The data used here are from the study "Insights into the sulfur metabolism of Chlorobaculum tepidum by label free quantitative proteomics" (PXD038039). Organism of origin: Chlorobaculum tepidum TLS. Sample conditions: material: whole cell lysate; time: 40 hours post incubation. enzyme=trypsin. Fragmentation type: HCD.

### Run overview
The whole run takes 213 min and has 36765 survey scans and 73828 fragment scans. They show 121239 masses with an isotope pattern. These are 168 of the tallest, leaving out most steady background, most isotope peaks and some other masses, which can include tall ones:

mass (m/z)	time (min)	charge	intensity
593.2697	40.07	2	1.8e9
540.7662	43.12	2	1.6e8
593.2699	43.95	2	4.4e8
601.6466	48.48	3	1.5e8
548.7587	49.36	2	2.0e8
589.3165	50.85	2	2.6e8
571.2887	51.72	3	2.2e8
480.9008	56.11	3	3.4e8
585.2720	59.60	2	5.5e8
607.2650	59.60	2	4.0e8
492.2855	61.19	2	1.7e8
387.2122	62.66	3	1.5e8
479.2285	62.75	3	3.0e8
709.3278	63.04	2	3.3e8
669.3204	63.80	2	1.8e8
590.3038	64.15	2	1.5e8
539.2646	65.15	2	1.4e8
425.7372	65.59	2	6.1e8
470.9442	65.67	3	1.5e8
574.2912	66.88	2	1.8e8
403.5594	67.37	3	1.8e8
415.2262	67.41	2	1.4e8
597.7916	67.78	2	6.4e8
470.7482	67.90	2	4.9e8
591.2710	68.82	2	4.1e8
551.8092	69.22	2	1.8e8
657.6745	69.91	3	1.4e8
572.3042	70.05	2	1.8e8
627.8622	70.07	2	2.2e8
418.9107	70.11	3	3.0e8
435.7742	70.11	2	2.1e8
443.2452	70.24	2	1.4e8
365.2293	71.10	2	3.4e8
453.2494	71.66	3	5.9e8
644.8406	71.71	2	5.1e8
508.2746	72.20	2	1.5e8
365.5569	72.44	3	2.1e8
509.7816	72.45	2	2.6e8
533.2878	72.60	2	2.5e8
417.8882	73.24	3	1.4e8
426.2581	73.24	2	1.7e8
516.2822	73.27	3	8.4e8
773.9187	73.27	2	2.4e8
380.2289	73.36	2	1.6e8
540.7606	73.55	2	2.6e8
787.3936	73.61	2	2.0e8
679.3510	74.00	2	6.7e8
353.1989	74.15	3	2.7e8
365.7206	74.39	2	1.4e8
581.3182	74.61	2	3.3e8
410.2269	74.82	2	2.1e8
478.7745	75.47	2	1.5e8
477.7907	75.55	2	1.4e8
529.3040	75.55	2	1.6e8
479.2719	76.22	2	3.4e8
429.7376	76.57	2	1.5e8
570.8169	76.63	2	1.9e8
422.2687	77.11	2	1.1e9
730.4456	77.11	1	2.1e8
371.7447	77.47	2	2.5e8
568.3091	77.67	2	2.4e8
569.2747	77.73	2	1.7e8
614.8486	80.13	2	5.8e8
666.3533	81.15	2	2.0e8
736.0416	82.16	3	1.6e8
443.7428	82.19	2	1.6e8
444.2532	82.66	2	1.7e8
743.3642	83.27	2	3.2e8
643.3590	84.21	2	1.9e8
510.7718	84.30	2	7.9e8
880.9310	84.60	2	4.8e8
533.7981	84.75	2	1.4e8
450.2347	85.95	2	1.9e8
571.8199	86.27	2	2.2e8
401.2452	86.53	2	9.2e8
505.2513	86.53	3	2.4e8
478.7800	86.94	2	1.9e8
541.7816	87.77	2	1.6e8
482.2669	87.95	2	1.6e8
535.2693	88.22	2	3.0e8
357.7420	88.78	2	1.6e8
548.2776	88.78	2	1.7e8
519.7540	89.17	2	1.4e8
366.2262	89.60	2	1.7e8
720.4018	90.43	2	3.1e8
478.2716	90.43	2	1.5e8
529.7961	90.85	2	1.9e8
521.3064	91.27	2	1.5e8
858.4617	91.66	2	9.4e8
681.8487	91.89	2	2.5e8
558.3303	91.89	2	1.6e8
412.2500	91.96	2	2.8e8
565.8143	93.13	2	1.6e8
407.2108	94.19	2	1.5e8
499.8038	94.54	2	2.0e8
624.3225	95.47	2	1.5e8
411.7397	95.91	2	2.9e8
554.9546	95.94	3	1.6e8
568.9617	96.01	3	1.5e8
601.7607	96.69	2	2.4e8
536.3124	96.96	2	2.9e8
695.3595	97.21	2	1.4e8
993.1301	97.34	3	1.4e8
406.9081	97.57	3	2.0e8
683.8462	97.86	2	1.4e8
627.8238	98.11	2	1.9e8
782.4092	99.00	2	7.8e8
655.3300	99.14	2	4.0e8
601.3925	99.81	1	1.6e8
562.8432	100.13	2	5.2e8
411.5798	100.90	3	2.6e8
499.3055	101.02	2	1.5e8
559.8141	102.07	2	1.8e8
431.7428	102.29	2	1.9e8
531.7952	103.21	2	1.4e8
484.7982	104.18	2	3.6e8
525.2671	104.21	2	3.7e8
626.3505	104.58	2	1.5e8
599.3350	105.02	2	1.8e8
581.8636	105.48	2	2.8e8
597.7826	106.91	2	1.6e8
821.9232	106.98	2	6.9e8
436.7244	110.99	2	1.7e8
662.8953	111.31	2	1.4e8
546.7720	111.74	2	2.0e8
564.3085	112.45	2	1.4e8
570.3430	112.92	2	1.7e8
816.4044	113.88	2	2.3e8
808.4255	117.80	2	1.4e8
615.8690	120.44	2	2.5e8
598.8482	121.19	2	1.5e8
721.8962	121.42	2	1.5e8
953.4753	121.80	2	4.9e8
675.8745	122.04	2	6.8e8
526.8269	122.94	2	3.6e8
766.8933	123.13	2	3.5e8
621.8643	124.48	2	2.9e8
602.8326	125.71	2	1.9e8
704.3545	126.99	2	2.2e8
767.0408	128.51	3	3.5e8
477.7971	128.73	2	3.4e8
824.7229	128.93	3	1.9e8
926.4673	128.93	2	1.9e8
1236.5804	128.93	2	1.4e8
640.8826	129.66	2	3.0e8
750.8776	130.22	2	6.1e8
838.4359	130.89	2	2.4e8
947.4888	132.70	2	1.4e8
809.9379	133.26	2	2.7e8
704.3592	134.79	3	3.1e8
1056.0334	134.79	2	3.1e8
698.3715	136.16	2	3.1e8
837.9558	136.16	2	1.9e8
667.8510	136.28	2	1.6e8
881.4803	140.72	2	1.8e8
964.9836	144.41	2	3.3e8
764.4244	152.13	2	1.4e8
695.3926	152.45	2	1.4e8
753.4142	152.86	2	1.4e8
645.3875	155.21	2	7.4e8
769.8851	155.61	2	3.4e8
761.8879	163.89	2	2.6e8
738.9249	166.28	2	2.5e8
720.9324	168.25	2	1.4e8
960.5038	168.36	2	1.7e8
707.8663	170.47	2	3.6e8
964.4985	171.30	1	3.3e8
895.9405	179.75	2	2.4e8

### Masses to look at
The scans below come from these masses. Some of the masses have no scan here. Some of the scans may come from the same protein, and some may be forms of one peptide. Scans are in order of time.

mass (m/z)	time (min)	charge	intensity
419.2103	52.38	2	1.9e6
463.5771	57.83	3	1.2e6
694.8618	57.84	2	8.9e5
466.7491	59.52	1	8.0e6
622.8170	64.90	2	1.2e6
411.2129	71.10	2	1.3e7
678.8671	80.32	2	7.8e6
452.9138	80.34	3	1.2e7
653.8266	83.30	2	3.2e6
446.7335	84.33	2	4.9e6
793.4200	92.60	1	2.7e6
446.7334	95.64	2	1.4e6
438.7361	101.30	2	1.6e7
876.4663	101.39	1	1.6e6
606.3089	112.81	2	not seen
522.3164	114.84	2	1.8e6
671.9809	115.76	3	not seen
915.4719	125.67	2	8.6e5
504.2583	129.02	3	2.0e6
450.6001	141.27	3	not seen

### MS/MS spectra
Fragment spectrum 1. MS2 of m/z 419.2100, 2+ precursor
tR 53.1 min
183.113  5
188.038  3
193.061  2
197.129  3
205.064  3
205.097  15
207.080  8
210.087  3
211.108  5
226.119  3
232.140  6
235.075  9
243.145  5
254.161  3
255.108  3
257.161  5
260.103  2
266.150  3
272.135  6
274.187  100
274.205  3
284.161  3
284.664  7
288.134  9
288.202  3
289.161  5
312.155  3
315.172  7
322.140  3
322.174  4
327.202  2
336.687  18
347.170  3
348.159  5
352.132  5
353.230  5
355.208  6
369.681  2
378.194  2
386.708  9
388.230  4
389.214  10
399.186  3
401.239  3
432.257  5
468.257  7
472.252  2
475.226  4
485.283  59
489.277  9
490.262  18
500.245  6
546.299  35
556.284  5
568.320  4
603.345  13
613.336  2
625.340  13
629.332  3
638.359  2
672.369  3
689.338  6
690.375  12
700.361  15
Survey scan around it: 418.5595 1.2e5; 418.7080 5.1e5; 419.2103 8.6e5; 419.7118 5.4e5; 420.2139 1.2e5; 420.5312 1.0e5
Putative peptide: M[+15.9949]SLTDVR
Confidence: 99%
Could also be: none close
From: Transcriptional regulator HTH-type FeoC domain-containing protein (CT1741, Q8KBP4)
Assignments:
183.113  5 = unassigned
188.038  3 = unassigned
193.061  2 = unassigned
197.129  3 = unassigned
205.064  3 = unassigned
205.097  15 = unassigned
207.080  8 = a2
210.087  3 = unassigned
211.108  5 = unassigned
226.119  3 = unassigned
232.140  6 = unassigned
235.075  9 = b2
243.145  5 = unassigned
254.161  3 = unassigned
255.108  3 = unassigned
257.161  5 = y2-NH3
260.103  2 = unassigned
266.150  3 = unassigned
272.135  6 = unassigned
274.187  100 = y2
274.205  3 = unassigned
284.161  3 = b3-CH4SO
284.664  7 = unassigned
288.134  9 = unassigned
288.202  3 = unassigned
289.161  5 = unassigned
312.155  3 = unassigned
315.172  7 = unassigned
322.140  3 = unassigned
322.174  4 = unassigned
327.202  2 = unassigned
336.687  18 = y6-H2O++
347.170  3 = unassigned
348.159  5 = b3
352.132  5 = unassigned
353.230  5 = unassigned
355.208  6 = unassigned
369.681  2 = unassigned
378.194  2 = unassigned
386.708  9 = unassigned
388.230  4 = unassigned
389.214  10 = y3
399.186  3 = unassigned
401.239  3 = unassigned
432.257  5 = unassigned
468.257  7 = unassigned
472.252  2 = y4-H2O
475.226  4 = unassigned
485.283  59 = unassigned
489.277  9 = unassigned
490.262  18 = y4
500.245  6 = unassigned
546.299  35 = unassigned
556.284  5 = unassigned
568.320  4 = unassigned
603.345  13 = y5
613.336  2 = unassigned
625.340  13 = unassigned
629.332  3 = unassigned
638.359  2 = unassigned
672.369  3 = y6-H2O
689.338  6 = unassigned
690.375  12 = y6
700.361  15 = unassigned

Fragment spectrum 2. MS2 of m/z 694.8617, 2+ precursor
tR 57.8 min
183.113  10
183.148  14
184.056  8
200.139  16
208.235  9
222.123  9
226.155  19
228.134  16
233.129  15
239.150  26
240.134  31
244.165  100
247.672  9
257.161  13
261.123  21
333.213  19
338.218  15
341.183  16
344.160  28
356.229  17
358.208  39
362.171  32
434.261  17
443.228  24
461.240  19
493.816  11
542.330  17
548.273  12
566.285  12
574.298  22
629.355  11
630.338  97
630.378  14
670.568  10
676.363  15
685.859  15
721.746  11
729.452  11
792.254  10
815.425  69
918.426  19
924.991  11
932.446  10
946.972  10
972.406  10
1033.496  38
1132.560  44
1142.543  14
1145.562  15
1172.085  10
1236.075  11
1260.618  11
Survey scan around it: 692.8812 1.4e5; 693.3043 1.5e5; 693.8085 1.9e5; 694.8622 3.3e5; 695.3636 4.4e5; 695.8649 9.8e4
Putative peptide: KQVW[+31.9898]DASAINPK
Confidence: 90%
Could also be: none close
From: Sulfur oxidation protein SoxX (soxX, Q8KDN0)
Assignments:
183.113  10 = unassigned
183.148  14 = unassigned
184.056  8 = unassigned
200.139  16 = int. QV-CO
208.235  9 = unassigned
222.123  9 = unassigned
226.155  19 = y2-H2O
228.134  16 = int. QV
233.129  15 = unassigned
239.150  26 = b2-H2O
240.134  31 = b2-NH3
244.165  100 = y2
247.672  9 = unassigned
257.161  13 = b2
261.123  21 = unassigned
333.213  19 = unassigned
338.218  15 = b3-H2O
341.183  16 = y3-NH3
344.160  28 = unassigned
356.229  17 = b3
358.208  39 = y3
362.171  32 = unassigned
434.261  17 = unassigned
443.228  24 = unassigned
461.240  19 = unassigned
493.816  11 = unassigned
542.330  17 = y5
548.273  12 = unassigned
566.285  12 = unassigned
574.298  22 = b4
629.355  11 = y6
630.338  97 = unassigned
630.378  14 = unassigned
670.568  10 = unassigned
676.363  15 = unassigned
685.859  15 = precursor-H2O++
721.746  11 = unassigned
729.452  11 = unassigned
792.254  10 = unassigned
815.425  69 = y8
918.426  19 = b8
924.991  11 = unassigned
932.446  10 = unassigned
946.972  10 = unassigned
972.406  10 = unassigned
1033.496  38 = y9
1132.560  44 = y10
1142.543  14 = unassigned
1145.562  15 = b10
1172.085  10 = unassigned
1236.075  11 = unassigned
1260.618  11 = y11

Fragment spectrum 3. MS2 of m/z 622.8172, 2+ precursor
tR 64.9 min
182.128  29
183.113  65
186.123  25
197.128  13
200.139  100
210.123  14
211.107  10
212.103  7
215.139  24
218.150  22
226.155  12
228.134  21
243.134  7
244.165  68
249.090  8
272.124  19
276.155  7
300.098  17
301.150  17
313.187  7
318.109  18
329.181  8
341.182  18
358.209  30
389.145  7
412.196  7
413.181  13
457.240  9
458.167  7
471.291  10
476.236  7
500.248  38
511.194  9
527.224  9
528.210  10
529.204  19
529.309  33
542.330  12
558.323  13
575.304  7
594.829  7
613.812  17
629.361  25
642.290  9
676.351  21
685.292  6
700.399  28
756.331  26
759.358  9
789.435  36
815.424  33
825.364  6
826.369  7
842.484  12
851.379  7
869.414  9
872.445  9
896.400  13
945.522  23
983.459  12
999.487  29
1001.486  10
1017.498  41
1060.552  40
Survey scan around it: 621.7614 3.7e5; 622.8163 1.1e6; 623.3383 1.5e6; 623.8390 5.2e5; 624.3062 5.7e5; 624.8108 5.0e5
Against scan 2, the neutral mass is about 144.09 Da lighter. The peaks in common include that scan's y2, y3, y5, y6 and y8.
Putative peptide: QVW[+15.9949]DASAINPK
Confidence: 90%
Could also be: none close
From: Sulfur oxidation protein SoxX (soxX, Q8KDN0)
Assignments:
182.128  29 = unassigned
183.113  65 = unassigned
186.123  25 = unassigned
197.128  13 = unassigned
200.139  100 = a2
210.123  14 = b2-H2O
211.107  10 = b2-NH3
212.103  7 = int. NP
215.139  24 = unassigned
218.150  22 = unassigned
226.155  12 = y2-H2O
228.134  21 = b2
243.134  7 = unassigned
244.165  68 = y2
249.090  8 = unassigned
272.124  19 = unassigned
276.155  7 = unassigned
300.098  17 = unassigned
301.150  17 = unassigned
313.187  7 = unassigned
318.109  18 = int. W[+15.9949]D
329.181  8 = unassigned
341.182  18 = y3-NH3
358.209  30 = y3
389.145  7 = int. W[+15.9949]DA
412.196  7 = b3-H2O
413.181  13 = b3-NH3
457.240  9 = unassigned
458.167  7 = unassigned
471.291  10 = y4
476.236  7 = unassigned
500.248  38 = y9-H2O++
511.194  9 = unassigned
527.224  9 = b4-H2O
528.210  10 = b4-NH3
529.204  19 = unassigned
529.309  33 = unassigned
542.330  12 = y5
558.323  13 = unassigned
575.304  7 = unassigned
594.829  7 = unassigned
613.812  17 = precursor-H2O++
629.361  25 = y6
642.290  9 = unassigned
676.351  21 = unassigned
685.292  6 = b6-H2O
700.399  28 = y7
756.331  26 = b7-H2O
759.358  9 = unassigned
789.435  36 = unassigned
815.424  33 = y8
825.364  6 = unassigned
826.369  7 = unassigned
842.484  12 = unassigned
851.379  7 = unassigned
869.414  9 = b8-H2O
872.445  9 = unassigned
896.400  13 = unassigned
945.522  23 = unassigned
983.459  12 = b9-H2O
999.487  29 = y9-H2O
1001.486  10 = unassigned
1017.498  41 = y9
1060.552  40 = unassigned

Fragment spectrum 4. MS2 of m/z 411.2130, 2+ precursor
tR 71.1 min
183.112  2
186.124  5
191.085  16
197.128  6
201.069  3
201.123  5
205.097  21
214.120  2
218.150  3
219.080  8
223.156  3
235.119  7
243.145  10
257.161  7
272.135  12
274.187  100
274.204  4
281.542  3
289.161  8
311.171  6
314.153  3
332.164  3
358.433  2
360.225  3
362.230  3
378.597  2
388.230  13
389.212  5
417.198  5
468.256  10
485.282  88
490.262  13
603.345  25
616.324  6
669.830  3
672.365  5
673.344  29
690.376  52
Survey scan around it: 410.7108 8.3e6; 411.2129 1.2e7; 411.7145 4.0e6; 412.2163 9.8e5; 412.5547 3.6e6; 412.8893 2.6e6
Relative to scan 1, this peptide measures about 15.99 Da lighter. Recurring here: scan 1's y2, y3, y4, y5 and y6. Shifted by that mass: scan 1's b2 to 219.080, b3 to 332.164.
Putative peptide: MSLTDVR
Confidence: 99%
Could also be: none close
From: Transcriptional regulator HTH-type FeoC domain-containing protein (CT1741, Q8KBP4)
Assignments:
183.112  2 = int. SL-H2O
186.124  5 = unassigned
191.085  16 = a2
197.128  6 = unassigned
201.069  3 = b2-H2O
201.123  5 = int. SL
205.097  21 = unassigned
214.120  2 = unassigned
218.150  3 = unassigned
219.080  8 = b2
223.156  3 = unassigned
235.119  7 = unassigned
243.145  10 = unassigned
257.161  7 = y2-NH3
272.135  12 = unassigned
274.187  100 = y2
274.204  4 = unassigned
281.542  3 = unassigned
289.161  8 = unassigned
311.171  6 = unassigned
314.153  3 = b3-H2O
332.164  3 = b3
358.433  2 = unassigned
360.225  3 = unassigned
362.230  3 = unassigned
378.597  2 = unassigned
388.230  13 = unassigned
389.212  5 = y3
417.198  5 = int. SLTD
468.256  10 = unassigned
485.282  88 = unassigned
490.262  13 = y4
603.345  25 = y5
616.324  6 = unassigned
669.830  3 = unassigned
672.365  5 = y6-H2O
673.344  29 = y6-NH3
690.376  52 = y6

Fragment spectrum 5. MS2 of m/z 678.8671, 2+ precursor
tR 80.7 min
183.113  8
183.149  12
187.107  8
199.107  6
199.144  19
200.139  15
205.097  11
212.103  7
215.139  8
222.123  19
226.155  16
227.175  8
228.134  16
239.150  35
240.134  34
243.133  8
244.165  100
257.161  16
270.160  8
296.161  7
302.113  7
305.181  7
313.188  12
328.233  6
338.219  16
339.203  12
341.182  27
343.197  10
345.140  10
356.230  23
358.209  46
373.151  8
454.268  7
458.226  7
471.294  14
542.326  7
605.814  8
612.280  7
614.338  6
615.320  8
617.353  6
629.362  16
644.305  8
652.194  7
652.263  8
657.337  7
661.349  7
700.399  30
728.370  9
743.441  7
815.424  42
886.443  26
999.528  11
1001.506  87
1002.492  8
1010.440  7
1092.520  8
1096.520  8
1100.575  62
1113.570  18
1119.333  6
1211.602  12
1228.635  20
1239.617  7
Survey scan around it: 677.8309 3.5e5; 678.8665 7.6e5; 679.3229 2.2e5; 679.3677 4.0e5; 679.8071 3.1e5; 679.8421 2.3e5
Against scan 2, this peptide measures about 31.99 Da lighter. The peaks in common include scan 2's b2, b3, y2, y3, y5, y6 and y8. Moved by the same mass: scan 2's b8 to 886.443, b10 to 1113.570, y9 to 1001.506, y10 to 1100.575, y11 to 1228.635.
Putative peptide: KQVWDASAINPK
Confidence: 99%
Could also be: none close
From: Sulfur oxidation protein SoxX (soxX, Q8KDN0)
Assignments:
183.113  8 = unassigned
183.149  12 = unassigned
187.107  8 = unassigned
199.107  6 = unassigned
199.144  19 = unassigned
200.139  15 = int. QV-CO
205.097  11 = unassigned
212.103  7 = int. NP
215.139  8 = unassigned
222.123  19 = unassigned
226.155  16 = y2-H2O
227.175  8 = unassigned
228.134  16 = int. QV
239.150  35 = b2-H2O
240.134  34 = b2-NH3
243.133  8 = unassigned
244.165  100 = y2
257.161  16 = b2
270.160  8 = unassigned
296.161  7 = unassigned
302.113  7 = int. WD
305.181  7 = unassigned
313.188  12 = unassigned
328.233  6 = a3
338.219  16 = b3-H2O
339.203  12 = b3-NH3
341.182  27 = y3-NH3
343.197  10 = int. ASAI
345.140  10 = int. DASA
356.230  23 = b3
358.209  46 = y3
373.151  8 = int. WDA
454.268  7 = y4-NH3
458.226  7 = unassigned
471.294  14 = y4
542.326  7 = y5
605.814  8 = b11++
612.280  7 = unassigned
614.338  6 = unassigned
615.320  8 = unassigned
617.353  6 = unassigned
629.362  16 = y6
644.305  8 = unassigned
652.194  7 = unassigned
652.263  8 = unassigned
657.337  7 = b5
661.349  7 = unassigned
700.399  30 = y7
728.370  9 = b6
743.441  7 = unassigned
815.424  42 = y8
886.443  26 = b8
999.528  11 = b9
1001.506  87 = y9
1002.492  8 = unassigned
1010.440  7 = unassigned
1092.520  8 = unassigned
1096.520  8 = unassigned
1100.575  62 = y10
1113.570  18 = b10
1119.333  6 = unassigned
1211.602  12 = y11-NH3
1228.635  20 = y11
1239.617  7 = unassigned

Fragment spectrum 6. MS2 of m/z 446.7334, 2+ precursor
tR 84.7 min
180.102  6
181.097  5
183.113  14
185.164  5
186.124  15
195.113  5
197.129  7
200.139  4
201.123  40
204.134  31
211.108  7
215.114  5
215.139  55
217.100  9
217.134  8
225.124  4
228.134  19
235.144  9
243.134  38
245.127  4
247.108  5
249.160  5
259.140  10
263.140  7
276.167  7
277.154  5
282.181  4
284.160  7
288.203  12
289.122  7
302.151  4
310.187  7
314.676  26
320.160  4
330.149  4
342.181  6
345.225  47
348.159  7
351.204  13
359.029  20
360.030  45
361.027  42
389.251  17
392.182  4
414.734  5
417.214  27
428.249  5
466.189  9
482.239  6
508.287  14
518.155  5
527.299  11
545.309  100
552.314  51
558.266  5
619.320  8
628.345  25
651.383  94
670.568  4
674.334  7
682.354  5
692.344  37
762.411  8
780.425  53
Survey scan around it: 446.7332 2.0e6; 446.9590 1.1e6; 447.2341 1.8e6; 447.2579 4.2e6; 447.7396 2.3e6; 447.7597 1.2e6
Putative peptide: SIM[+15.9949]PPFGK
Confidence: 99%
Could also be: none close
From: Sulfur oxidation protein SoxX (soxX, Q8KDN0)
Assignments:
180.102  6 = unassigned
181.097  5 = unassigned
183.113  14 = b2-H2O
185.164  5 = unassigned
186.124  15 = y2-H2O
195.113  5 = unassigned
197.129  7 = unassigned
200.139  4 = unassigned
201.123  40 = b2
204.134  31 = y2
211.108  7 = unassigned
215.114  5 = unassigned
215.139  55 = unassigned
217.100  9 = unassigned
217.134  8 = unassigned
225.124  4 = unassigned
228.134  19 = unassigned
235.144  9 = unassigned
243.134  38 = unassigned
245.127  4 = unassigned
247.108  5 = unassigned
249.160  5 = unassigned
259.140  10 = unassigned
263.140  7 = unassigned
276.167  7 = unassigned
277.154  5 = unassigned
282.181  4 = unassigned
284.160  7 = b3-CH4SO
288.203  12 = unassigned
289.122  7 = unassigned
302.151  4 = int. PFG
310.187  7 = unassigned
314.676  26 = unassigned
320.160  4 = unassigned
330.149  4 = b3-H2O
342.181  6 = int. PPF
345.225  47 = unassigned
348.159  7 = b3
351.204  13 = y3
359.029  20 = unassigned
360.030  45 = unassigned
361.027  42 = unassigned
389.251  17 = unassigned
392.182  4 = unassigned
414.734  5 = precursor-CH4SO++
417.214  27 = unassigned
428.249  5 = unassigned
466.189  9 = unassigned
482.239  6 = unassigned
508.287  14 = unassigned
518.155  5 = unassigned
527.299  11 = unassigned
545.309  100 = y5
552.314  51 = unassigned
558.266  5 = unassigned
619.320  8 = unassigned
628.345  25 = y6-CH4SO
651.383  94 = unassigned
670.568  4 = unassigned
674.334  7 = unassigned
682.354  5 = b7-CH4SO
692.344  37 = y6
762.411  8 = unassigned
780.425  53 = unassigned
Probable second peptide in the scan: IEVYLTR, charge 2, m/z 447.26; its peaks: b2 243.134, y2 276.167, y3 389.251, y4 552.314, y5 651.383, y6 780.425

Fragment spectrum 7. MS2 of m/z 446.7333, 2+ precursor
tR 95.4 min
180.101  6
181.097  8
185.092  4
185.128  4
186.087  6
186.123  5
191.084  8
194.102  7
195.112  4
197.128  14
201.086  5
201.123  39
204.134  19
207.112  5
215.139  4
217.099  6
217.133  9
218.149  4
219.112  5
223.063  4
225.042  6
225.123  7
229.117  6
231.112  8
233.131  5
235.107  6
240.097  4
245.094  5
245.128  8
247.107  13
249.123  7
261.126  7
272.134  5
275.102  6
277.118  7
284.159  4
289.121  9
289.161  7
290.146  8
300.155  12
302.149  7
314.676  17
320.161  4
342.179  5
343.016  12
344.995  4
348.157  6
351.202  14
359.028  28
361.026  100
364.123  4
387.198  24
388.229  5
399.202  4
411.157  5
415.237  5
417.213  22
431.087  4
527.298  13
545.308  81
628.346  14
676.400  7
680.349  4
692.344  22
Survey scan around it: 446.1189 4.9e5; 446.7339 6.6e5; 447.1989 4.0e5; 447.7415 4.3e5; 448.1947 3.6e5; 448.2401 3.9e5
The same precursor as scan 6, but 11 min later. The peaks in common include that scan's b2, b3, y2, y3, y5 and y6.
Putative peptide: SIM[+15.9949]PPFGK
Confidence: 98%
Could also be: none close
From: Sulfur oxidation protein SoxX (soxX, Q8KDN0)
Assignments:
180.101  6 = unassigned
181.097  8 = unassigned
185.092  4 = unassigned
185.128  4 = unassigned
186.087  6 = unassigned
186.123  5 = y2-H2O
191.084  8 = unassigned
194.102  7 = unassigned
195.112  4 = unassigned
197.128  14 = unassigned
201.086  5 = unassigned
201.123  39 = b2
204.134  19 = y2
207.112  5 = unassigned
215.139  4 = unassigned
217.099  6 = unassigned
217.133  9 = unassigned
218.149  4 = unassigned
219.112  5 = unassigned
223.063  4 = unassigned
225.042  6 = unassigned
225.123  7 = unassigned
229.117  6 = unassigned
231.112  8 = unassigned
233.131  5 = unassigned
235.107  6 = unassigned
240.097  4 = unassigned
245.094  5 = unassigned
245.128  8 = unassigned
247.107  13 = unassigned
249.123  7 = unassigned
261.126  7 = unassigned
272.134  5 = unassigned
275.102  6 = unassigned
277.118  7 = unassigned
284.159  4 = b3-CH4SO
289.121  9 = unassigned
289.161  7 = unassigned
290.146  8 = unassigned
300.155  12 = unassigned
302.149  7 = int. PFG
314.676  17 = unassigned
320.161  4 = a3
342.179  5 = int. PPF
343.016  12 = unassigned
344.995  4 = unassigned
348.157  6 = b3
351.202  14 = y3
359.028  28 = unassigned
361.026  100 = unassigned
364.123  4 = unassigned
387.198  24 = unassigned
388.229  5 = unassigned
399.202  4 = int. PPFG
411.157  5 = unassigned
415.237  5 = unassigned
417.213  22 = unassigned
431.087  4 = unassigned
527.298  13 = unassigned
545.308  81 = y5
628.346  14 = y6-CH4SO
676.400  7 = unassigned
680.349  4 = unassigned
692.344  22 = y6

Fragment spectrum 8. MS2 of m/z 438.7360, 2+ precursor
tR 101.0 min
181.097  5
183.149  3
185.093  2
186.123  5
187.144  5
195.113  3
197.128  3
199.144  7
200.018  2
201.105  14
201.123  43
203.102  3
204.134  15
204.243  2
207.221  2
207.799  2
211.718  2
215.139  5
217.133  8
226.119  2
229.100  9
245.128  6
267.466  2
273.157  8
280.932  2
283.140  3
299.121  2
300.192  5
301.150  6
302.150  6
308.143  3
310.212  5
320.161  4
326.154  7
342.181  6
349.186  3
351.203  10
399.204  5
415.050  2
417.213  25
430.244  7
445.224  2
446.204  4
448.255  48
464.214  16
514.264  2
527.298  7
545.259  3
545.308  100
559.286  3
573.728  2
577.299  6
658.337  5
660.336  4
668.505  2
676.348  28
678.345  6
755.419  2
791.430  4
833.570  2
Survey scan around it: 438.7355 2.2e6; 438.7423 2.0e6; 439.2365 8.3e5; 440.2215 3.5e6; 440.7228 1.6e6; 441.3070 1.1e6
Relative to scan 7, the neutral mass is about 15.99 Da lighter. The peaks in common include scan 7's b2, y2, y3 and y5. Moved by the same mass: scan 7's y6 to 676.348.
Putative peptide: SIMPPFGK
Confidence: 99%
Could also be: none close
From: Sulfur oxidation protein SoxX (soxX, Q8KDN0)
Assignments:
181.097  5 = unassigned
183.149  3 = unassigned
185.093  2 = unassigned
186.123  5 = y2-H2O
187.144  5 = unassigned
195.113  3 = int. PP
197.128  3 = unassigned
199.144  7 = unassigned
200.018  2 = unassigned
201.105  14 = int. MP-CO
201.123  43 = b2
203.102  3 = unassigned
204.134  15 = y2
204.243  2 = unassigned
207.221  2 = unassigned
207.799  2 = unassigned
211.718  2 = unassigned
215.139  5 = unassigned
217.133  8 = int. PF-CO
226.119  2 = unassigned
229.100  9 = int. MP
245.128  6 = int. PF
267.466  2 = unassigned
273.157  8 = y5++
280.932  2 = unassigned
283.140  3 = unassigned
299.121  2 = unassigned
300.192  5 = unassigned
301.150  6 = unassigned
302.150  6 = int. PFG
308.143  3 = unassigned
310.212  5 = unassigned
320.161  4 = unassigned
326.154  7 = int. MPP
342.181  6 = int. PPF
349.186  3 = unassigned
351.203  10 = y3
399.204  5 = int. PPFG
415.050  2 = unassigned
417.213  25 = unassigned
430.244  7 = y4-H2O
445.224  2 = unassigned
446.204  4 = unassigned
448.255  48 = y4
464.214  16 = unassigned
514.264  2 = unassigned
527.298  7 = unassigned
545.259  3 = unassigned
545.308  100 = y5
559.286  3 = unassigned
573.728  2 = unassigned
577.299  6 = unassigned
658.337  5 = unassigned
660.336  4 = unassigned
668.505  2 = unassigned
676.348  28 = y6
678.345  6 = unassigned
755.419  2 = unassigned
791.430  4 = unassigned
833.570  2 = unassigned

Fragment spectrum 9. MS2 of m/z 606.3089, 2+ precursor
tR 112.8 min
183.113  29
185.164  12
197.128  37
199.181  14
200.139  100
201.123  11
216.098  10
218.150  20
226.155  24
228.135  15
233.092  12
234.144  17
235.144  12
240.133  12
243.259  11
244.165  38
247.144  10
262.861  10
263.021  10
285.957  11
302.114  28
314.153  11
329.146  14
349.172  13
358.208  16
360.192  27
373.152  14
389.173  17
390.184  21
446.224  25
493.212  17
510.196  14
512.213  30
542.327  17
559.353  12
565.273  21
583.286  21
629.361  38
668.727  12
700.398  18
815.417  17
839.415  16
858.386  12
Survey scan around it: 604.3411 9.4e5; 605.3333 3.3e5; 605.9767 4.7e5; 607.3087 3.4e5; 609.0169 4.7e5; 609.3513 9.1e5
Compared with scan 3, the neutral mass is about 33.02 Da lighter. The peaks in common include scan 3's y2, y3, y5, y6, y7 and y8.
Putative peptide: [-17.0265]-QVWDASAINPK
Confidence: 99%
Could also be: none close
From: Sulfur oxidation protein SoxX (soxX, Q8KDN0)
Assignments:
183.113  29 = a2
185.164  12 = unassigned
197.128  37 = unassigned
199.181  14 = unassigned
200.139  100 = unassigned
201.123  11 = unassigned
216.098  10 = unassigned
218.150  20 = unassigned
226.155  24 = y2-H2O
228.135  15 = unassigned
233.092  12 = unassigned
234.144  17 = unassigned
235.144  12 = unassigned
240.133  12 = unassigned
243.259  11 = unassigned
244.165  38 = y2
247.144  10 = unassigned
262.861  10 = unassigned
263.021  10 = unassigned
285.957  11 = unassigned
302.114  28 = unassigned
314.153  11 = unassigned
329.146  14 = unassigned
349.172  13 = unassigned
358.208  16 = y3
360.192  27 = unassigned
373.152  14 = int. WDA
389.173  17 = unassigned
390.184  21 = unassigned
446.224  25 = unassigned
493.212  17 = unassigned
510.196  14 = unassigned
512.213  30 = b4
542.327  17 = y5
559.353  12 = unassigned
565.273  21 = unassigned
583.286  21 = unassigned
629.361  38 = y6
668.727  12 = unassigned
700.398  18 = y7
815.417  17 = y8
839.415  16 = unassigned
858.386  12 = unassigned

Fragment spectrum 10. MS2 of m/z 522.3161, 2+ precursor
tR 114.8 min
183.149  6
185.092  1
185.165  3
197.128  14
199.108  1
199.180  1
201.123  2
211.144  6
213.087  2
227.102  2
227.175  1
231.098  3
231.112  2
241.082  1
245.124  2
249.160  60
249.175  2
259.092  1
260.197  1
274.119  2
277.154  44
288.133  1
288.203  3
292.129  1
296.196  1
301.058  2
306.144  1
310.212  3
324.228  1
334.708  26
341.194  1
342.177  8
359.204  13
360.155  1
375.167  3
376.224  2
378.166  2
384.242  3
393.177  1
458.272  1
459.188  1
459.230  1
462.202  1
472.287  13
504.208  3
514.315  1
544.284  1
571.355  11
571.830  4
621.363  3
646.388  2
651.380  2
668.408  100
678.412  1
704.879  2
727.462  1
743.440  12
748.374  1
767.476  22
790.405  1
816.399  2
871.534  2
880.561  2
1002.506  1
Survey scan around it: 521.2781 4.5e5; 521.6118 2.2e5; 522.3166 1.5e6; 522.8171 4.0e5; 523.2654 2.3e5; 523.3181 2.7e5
Putative peptide: YIVPVIPSR
Confidence: 99%
Could also be: none close
From: N(6)-L-threonylcarbamoyladenine synthase (CT0139, Q8KG29)
Assignments:
183.149  6 = int. IP-CO
185.092  1 = int. PS
185.165  3 = unassigned
197.128  14 = int. VP
199.108  1 = unassigned
199.180  1 = unassigned
201.123  2 = unassigned
211.144  6 = int. IP
213.087  2 = unassigned
227.102  2 = unassigned
227.175  1 = unassigned
231.098  3 = unassigned
231.112  2 = unassigned
241.082  1 = unassigned
245.124  2 = y2-NH3
249.160  60 = a2
249.175  2 = unassigned
259.092  1 = unassigned
260.197  1 = unassigned
274.119  2 = unassigned
277.154  44 = b2
288.133  1 = unassigned
288.203  3 = unassigned
292.129  1 = unassigned
296.196  1 = int. VPV
301.058  2 = unassigned
306.144  1 = unassigned
310.212  3 = int. IVP
324.228  1 = unassigned
334.708  26 = y6++
341.194  1 = y3-H2O
342.177  8 = y3-NH3
359.204  13 = y3
360.155  1 = unassigned
375.167  3 = unassigned
376.224  2 = b3
378.166  2 = unassigned
384.242  3 = y7++
393.177  1 = unassigned
458.272  1 = unassigned
459.188  1 = unassigned
459.230  1 = unassigned
462.202  1 = unassigned
472.287  13 = y4
504.208  3 = unassigned
514.315  1 = unassigned
544.284  1 = unassigned
571.355  11 = y5
571.830  4 = unassigned
621.363  3 = unassigned
646.388  2 = unassigned
651.380  2 = y6-NH3
668.408  100 = y6
678.412  1 = unassigned
704.879  2 = unassigned
727.462  1 = unassigned
743.440  12 = unassigned
748.374  1 = unassigned
767.476  22 = y7
790.405  1 = unassigned
816.399  2 = unassigned
871.534  2 = unassigned
880.561  2 = y8
1002.506  1 = unassigned

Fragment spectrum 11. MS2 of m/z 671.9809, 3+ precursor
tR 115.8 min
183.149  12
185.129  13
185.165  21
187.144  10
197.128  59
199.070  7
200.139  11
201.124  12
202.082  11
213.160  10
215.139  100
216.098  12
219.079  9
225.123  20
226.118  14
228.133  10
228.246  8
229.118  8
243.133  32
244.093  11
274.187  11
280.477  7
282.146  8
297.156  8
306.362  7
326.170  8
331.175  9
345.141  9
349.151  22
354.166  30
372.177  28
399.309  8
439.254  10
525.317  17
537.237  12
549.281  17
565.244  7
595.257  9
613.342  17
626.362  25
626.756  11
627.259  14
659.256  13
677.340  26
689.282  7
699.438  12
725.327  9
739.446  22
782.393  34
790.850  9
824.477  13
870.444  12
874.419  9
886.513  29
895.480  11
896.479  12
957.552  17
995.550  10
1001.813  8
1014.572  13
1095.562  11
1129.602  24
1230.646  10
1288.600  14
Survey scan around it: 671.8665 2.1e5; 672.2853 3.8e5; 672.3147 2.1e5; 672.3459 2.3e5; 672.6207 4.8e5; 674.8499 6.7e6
Putative peptide: unassigned
Part of the spectrum fits: LTDGAFLTGPVPR, charge 2, m/z 672.37; its peaks: b2 215.139, y5 525.317, y6 626.362, y7 739.446, y8 886.513, y9 957.552, y10 1014.572, y11 1129.602, y12 1230.646

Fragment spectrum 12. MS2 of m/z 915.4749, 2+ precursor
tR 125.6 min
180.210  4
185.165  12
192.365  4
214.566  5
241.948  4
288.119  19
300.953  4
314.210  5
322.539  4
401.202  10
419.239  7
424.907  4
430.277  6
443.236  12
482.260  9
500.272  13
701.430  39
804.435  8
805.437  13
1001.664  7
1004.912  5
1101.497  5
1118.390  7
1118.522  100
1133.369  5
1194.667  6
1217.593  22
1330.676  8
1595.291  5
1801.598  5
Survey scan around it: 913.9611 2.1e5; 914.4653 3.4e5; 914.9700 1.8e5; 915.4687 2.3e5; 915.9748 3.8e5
Putative peptide: LVTADIVPTENSGNPFR
Confidence: 90%
Could also be: none close
From: Methyltransferase, putative (CT0383, Q8KFE4)
Assignments:
180.210  4 = unassigned
185.165  12 = a2
192.365  4 = unassigned
214.566  5 = unassigned
241.948  4 = unassigned
288.119  19 = int. TAD
300.953  4 = unassigned
314.210  5 = b3
322.539  4 = unassigned
401.202  10 = int. TADI
419.239  7 = y3
424.907  4 = unassigned
430.277  6 = unassigned
443.236  12 = unassigned
482.260  9 = b5-H2O
500.272  13 = b5
701.430  39 = unassigned
804.435  8 = unassigned
805.437  13 = unassigned
1001.664  7 = unassigned
1004.912  5 = unassigned
1101.497  5 = y10-NH3
1118.390  7 = unassigned
1118.522  100 = y10
1133.369  5 = unassigned
1194.667  6 = unassigned
1217.593  22 = y11
1330.676  8 = y12
1595.291  5 = unassigned
1801.598  5 = unassigned

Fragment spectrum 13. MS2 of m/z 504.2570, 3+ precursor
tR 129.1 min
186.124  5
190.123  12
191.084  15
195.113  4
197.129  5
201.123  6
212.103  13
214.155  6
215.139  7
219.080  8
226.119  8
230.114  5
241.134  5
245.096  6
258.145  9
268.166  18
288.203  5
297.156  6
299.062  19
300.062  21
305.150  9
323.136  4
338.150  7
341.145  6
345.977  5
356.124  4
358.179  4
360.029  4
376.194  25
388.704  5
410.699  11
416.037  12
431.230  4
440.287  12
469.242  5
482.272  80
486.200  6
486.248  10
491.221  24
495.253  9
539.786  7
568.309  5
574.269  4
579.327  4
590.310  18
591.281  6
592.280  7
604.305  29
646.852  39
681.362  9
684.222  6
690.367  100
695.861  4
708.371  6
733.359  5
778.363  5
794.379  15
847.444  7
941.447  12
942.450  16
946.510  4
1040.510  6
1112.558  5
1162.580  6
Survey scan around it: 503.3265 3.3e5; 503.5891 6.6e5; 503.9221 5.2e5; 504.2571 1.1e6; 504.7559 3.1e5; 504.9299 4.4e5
Putative peptide: MSLTDVREYLQR
Confidence: 90%
Could also be: none close
From: Transcriptional regulator HTH-type FeoC domain-containing protein (CT1741, Q8KBP4)
Assignments:
186.124  5 = unassigned
190.123  12 = unassigned
191.084  15 = a2
195.113  4 = unassigned
197.129  5 = int. LT-H2O
201.123  6 = int. SL
212.103  13 = unassigned
214.155  6 = unassigned
215.139  7 = int. LT
219.080  8 = b2
226.119  8 = unassigned
230.114  5 = unassigned
241.134  5 = unassigned
245.096  6 = unassigned
258.145  9 = unassigned
268.166  18 = unassigned
288.203  5 = unassigned
297.156  6 = unassigned
299.062  19 = unassigned
300.062  21 = unassigned
305.150  9 = unassigned
323.136  4 = unassigned
338.150  7 = unassigned
341.145  6 = unassigned
345.977  5 = unassigned
356.124  4 = unassigned
358.179  4 = unassigned
360.029  4 = unassigned
376.194  25 = unassigned
388.704  5 = unassigned
410.699  11 = unassigned
416.037  12 = unassigned
431.230  4 = unassigned
440.287  12 = unassigned
469.242  5 = unassigned
482.272  80 = y7++
486.200  6 = unassigned
486.248  10 = unassigned
491.221  24 = unassigned
495.253  9 = unassigned
539.786  7 = y8++
568.309  5 = unassigned
574.269  4 = unassigned
579.327  4 = y4
590.310  18 = y9++
591.281  6 = unassigned
592.280  7 = unassigned
604.305  29 = unassigned
646.852  39 = y10++
681.362  9 = y11-H2O++
684.222  6 = unassigned
690.367  100 = y11++
695.861  4 = unassigned
708.371  6 = y5
733.359  5 = unassigned
778.363  5 = unassigned
794.379  15 = unassigned
847.444  7 = y6-NH3
941.447  12 = unassigned
942.450  16 = unassigned
946.510  4 = y7-NH3
1040.510  6 = unassigned
1112.558  5 = unassigned
1162.580  6 = y9-NH3

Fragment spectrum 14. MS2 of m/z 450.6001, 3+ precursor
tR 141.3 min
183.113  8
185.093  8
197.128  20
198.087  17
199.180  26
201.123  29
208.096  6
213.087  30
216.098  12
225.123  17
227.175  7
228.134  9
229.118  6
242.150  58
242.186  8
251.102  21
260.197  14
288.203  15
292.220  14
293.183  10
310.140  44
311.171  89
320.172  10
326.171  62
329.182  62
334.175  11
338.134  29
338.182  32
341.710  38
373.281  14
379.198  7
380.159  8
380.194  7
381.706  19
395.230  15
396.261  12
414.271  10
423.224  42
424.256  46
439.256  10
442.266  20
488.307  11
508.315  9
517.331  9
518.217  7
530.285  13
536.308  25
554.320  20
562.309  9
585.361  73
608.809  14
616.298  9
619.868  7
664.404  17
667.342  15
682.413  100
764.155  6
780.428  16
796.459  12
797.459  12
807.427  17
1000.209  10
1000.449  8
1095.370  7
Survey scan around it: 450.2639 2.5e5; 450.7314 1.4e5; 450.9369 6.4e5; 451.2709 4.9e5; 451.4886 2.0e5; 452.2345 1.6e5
Putative peptide: no peptide assigned

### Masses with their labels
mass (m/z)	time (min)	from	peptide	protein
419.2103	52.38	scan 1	M[+15.9949]SLTDVR	Transcriptional regulator HTH-type FeoC domain-containing protein (Q8KBP4)
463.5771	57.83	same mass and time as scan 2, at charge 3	KQVW[+31.9898]DASAINPK	soxX
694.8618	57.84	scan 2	KQVW[+31.9898]DASAINPK	soxX
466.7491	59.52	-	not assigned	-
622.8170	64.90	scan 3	QVW[+15.9949]DASAINPK	soxX
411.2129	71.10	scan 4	MSLTDVR	Transcriptional regulator HTH-type FeoC domain-containing protein (Q8KBP4)
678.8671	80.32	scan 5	KQVWDASAINPK	soxX
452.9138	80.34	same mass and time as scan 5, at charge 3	KQVWDASAINPK	soxX
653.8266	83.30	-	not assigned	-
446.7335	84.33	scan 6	SIM[+15.9949]PPFGK	soxX
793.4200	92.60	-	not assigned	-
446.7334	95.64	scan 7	SIM[+15.9949]PPFGK	soxX
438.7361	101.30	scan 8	SIMPPFGK	soxX
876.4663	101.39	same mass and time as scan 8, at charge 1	SIMPPFGK	soxX
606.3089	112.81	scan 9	[-17.0265]-QVWDASAINPK	soxX
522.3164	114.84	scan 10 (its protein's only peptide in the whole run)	YIVPVIPSR	N(6)-L-threonylcarbamoyladenine synthase (Q8KG29) (rests on one peptide)
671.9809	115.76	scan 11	not assigned	-
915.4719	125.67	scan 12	LVTADIVPTENSGNPFR	Methyltransferase, putative (Q8KFE4)
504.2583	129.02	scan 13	MSLTDVREYLQR	Transcriptional regulator HTH-type FeoC domain-containing protein (Q8KBP4)
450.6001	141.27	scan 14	not assigned	-

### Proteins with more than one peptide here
- Scans 1, 4 and 13: 2 peptides of Transcriptional regulator HTH-type FeoC domain-containing protein (CT1741, Q8KBP4). These scans cover residues 36-47 of its 112 residues.
- Scans 2, 3, 5, 6, 7, 8 and 9: 3 peptides of Sulfur oxidation protein SoxX (soxX, Q8KDN0). These scans cover residues 106-125 of its 144 residues.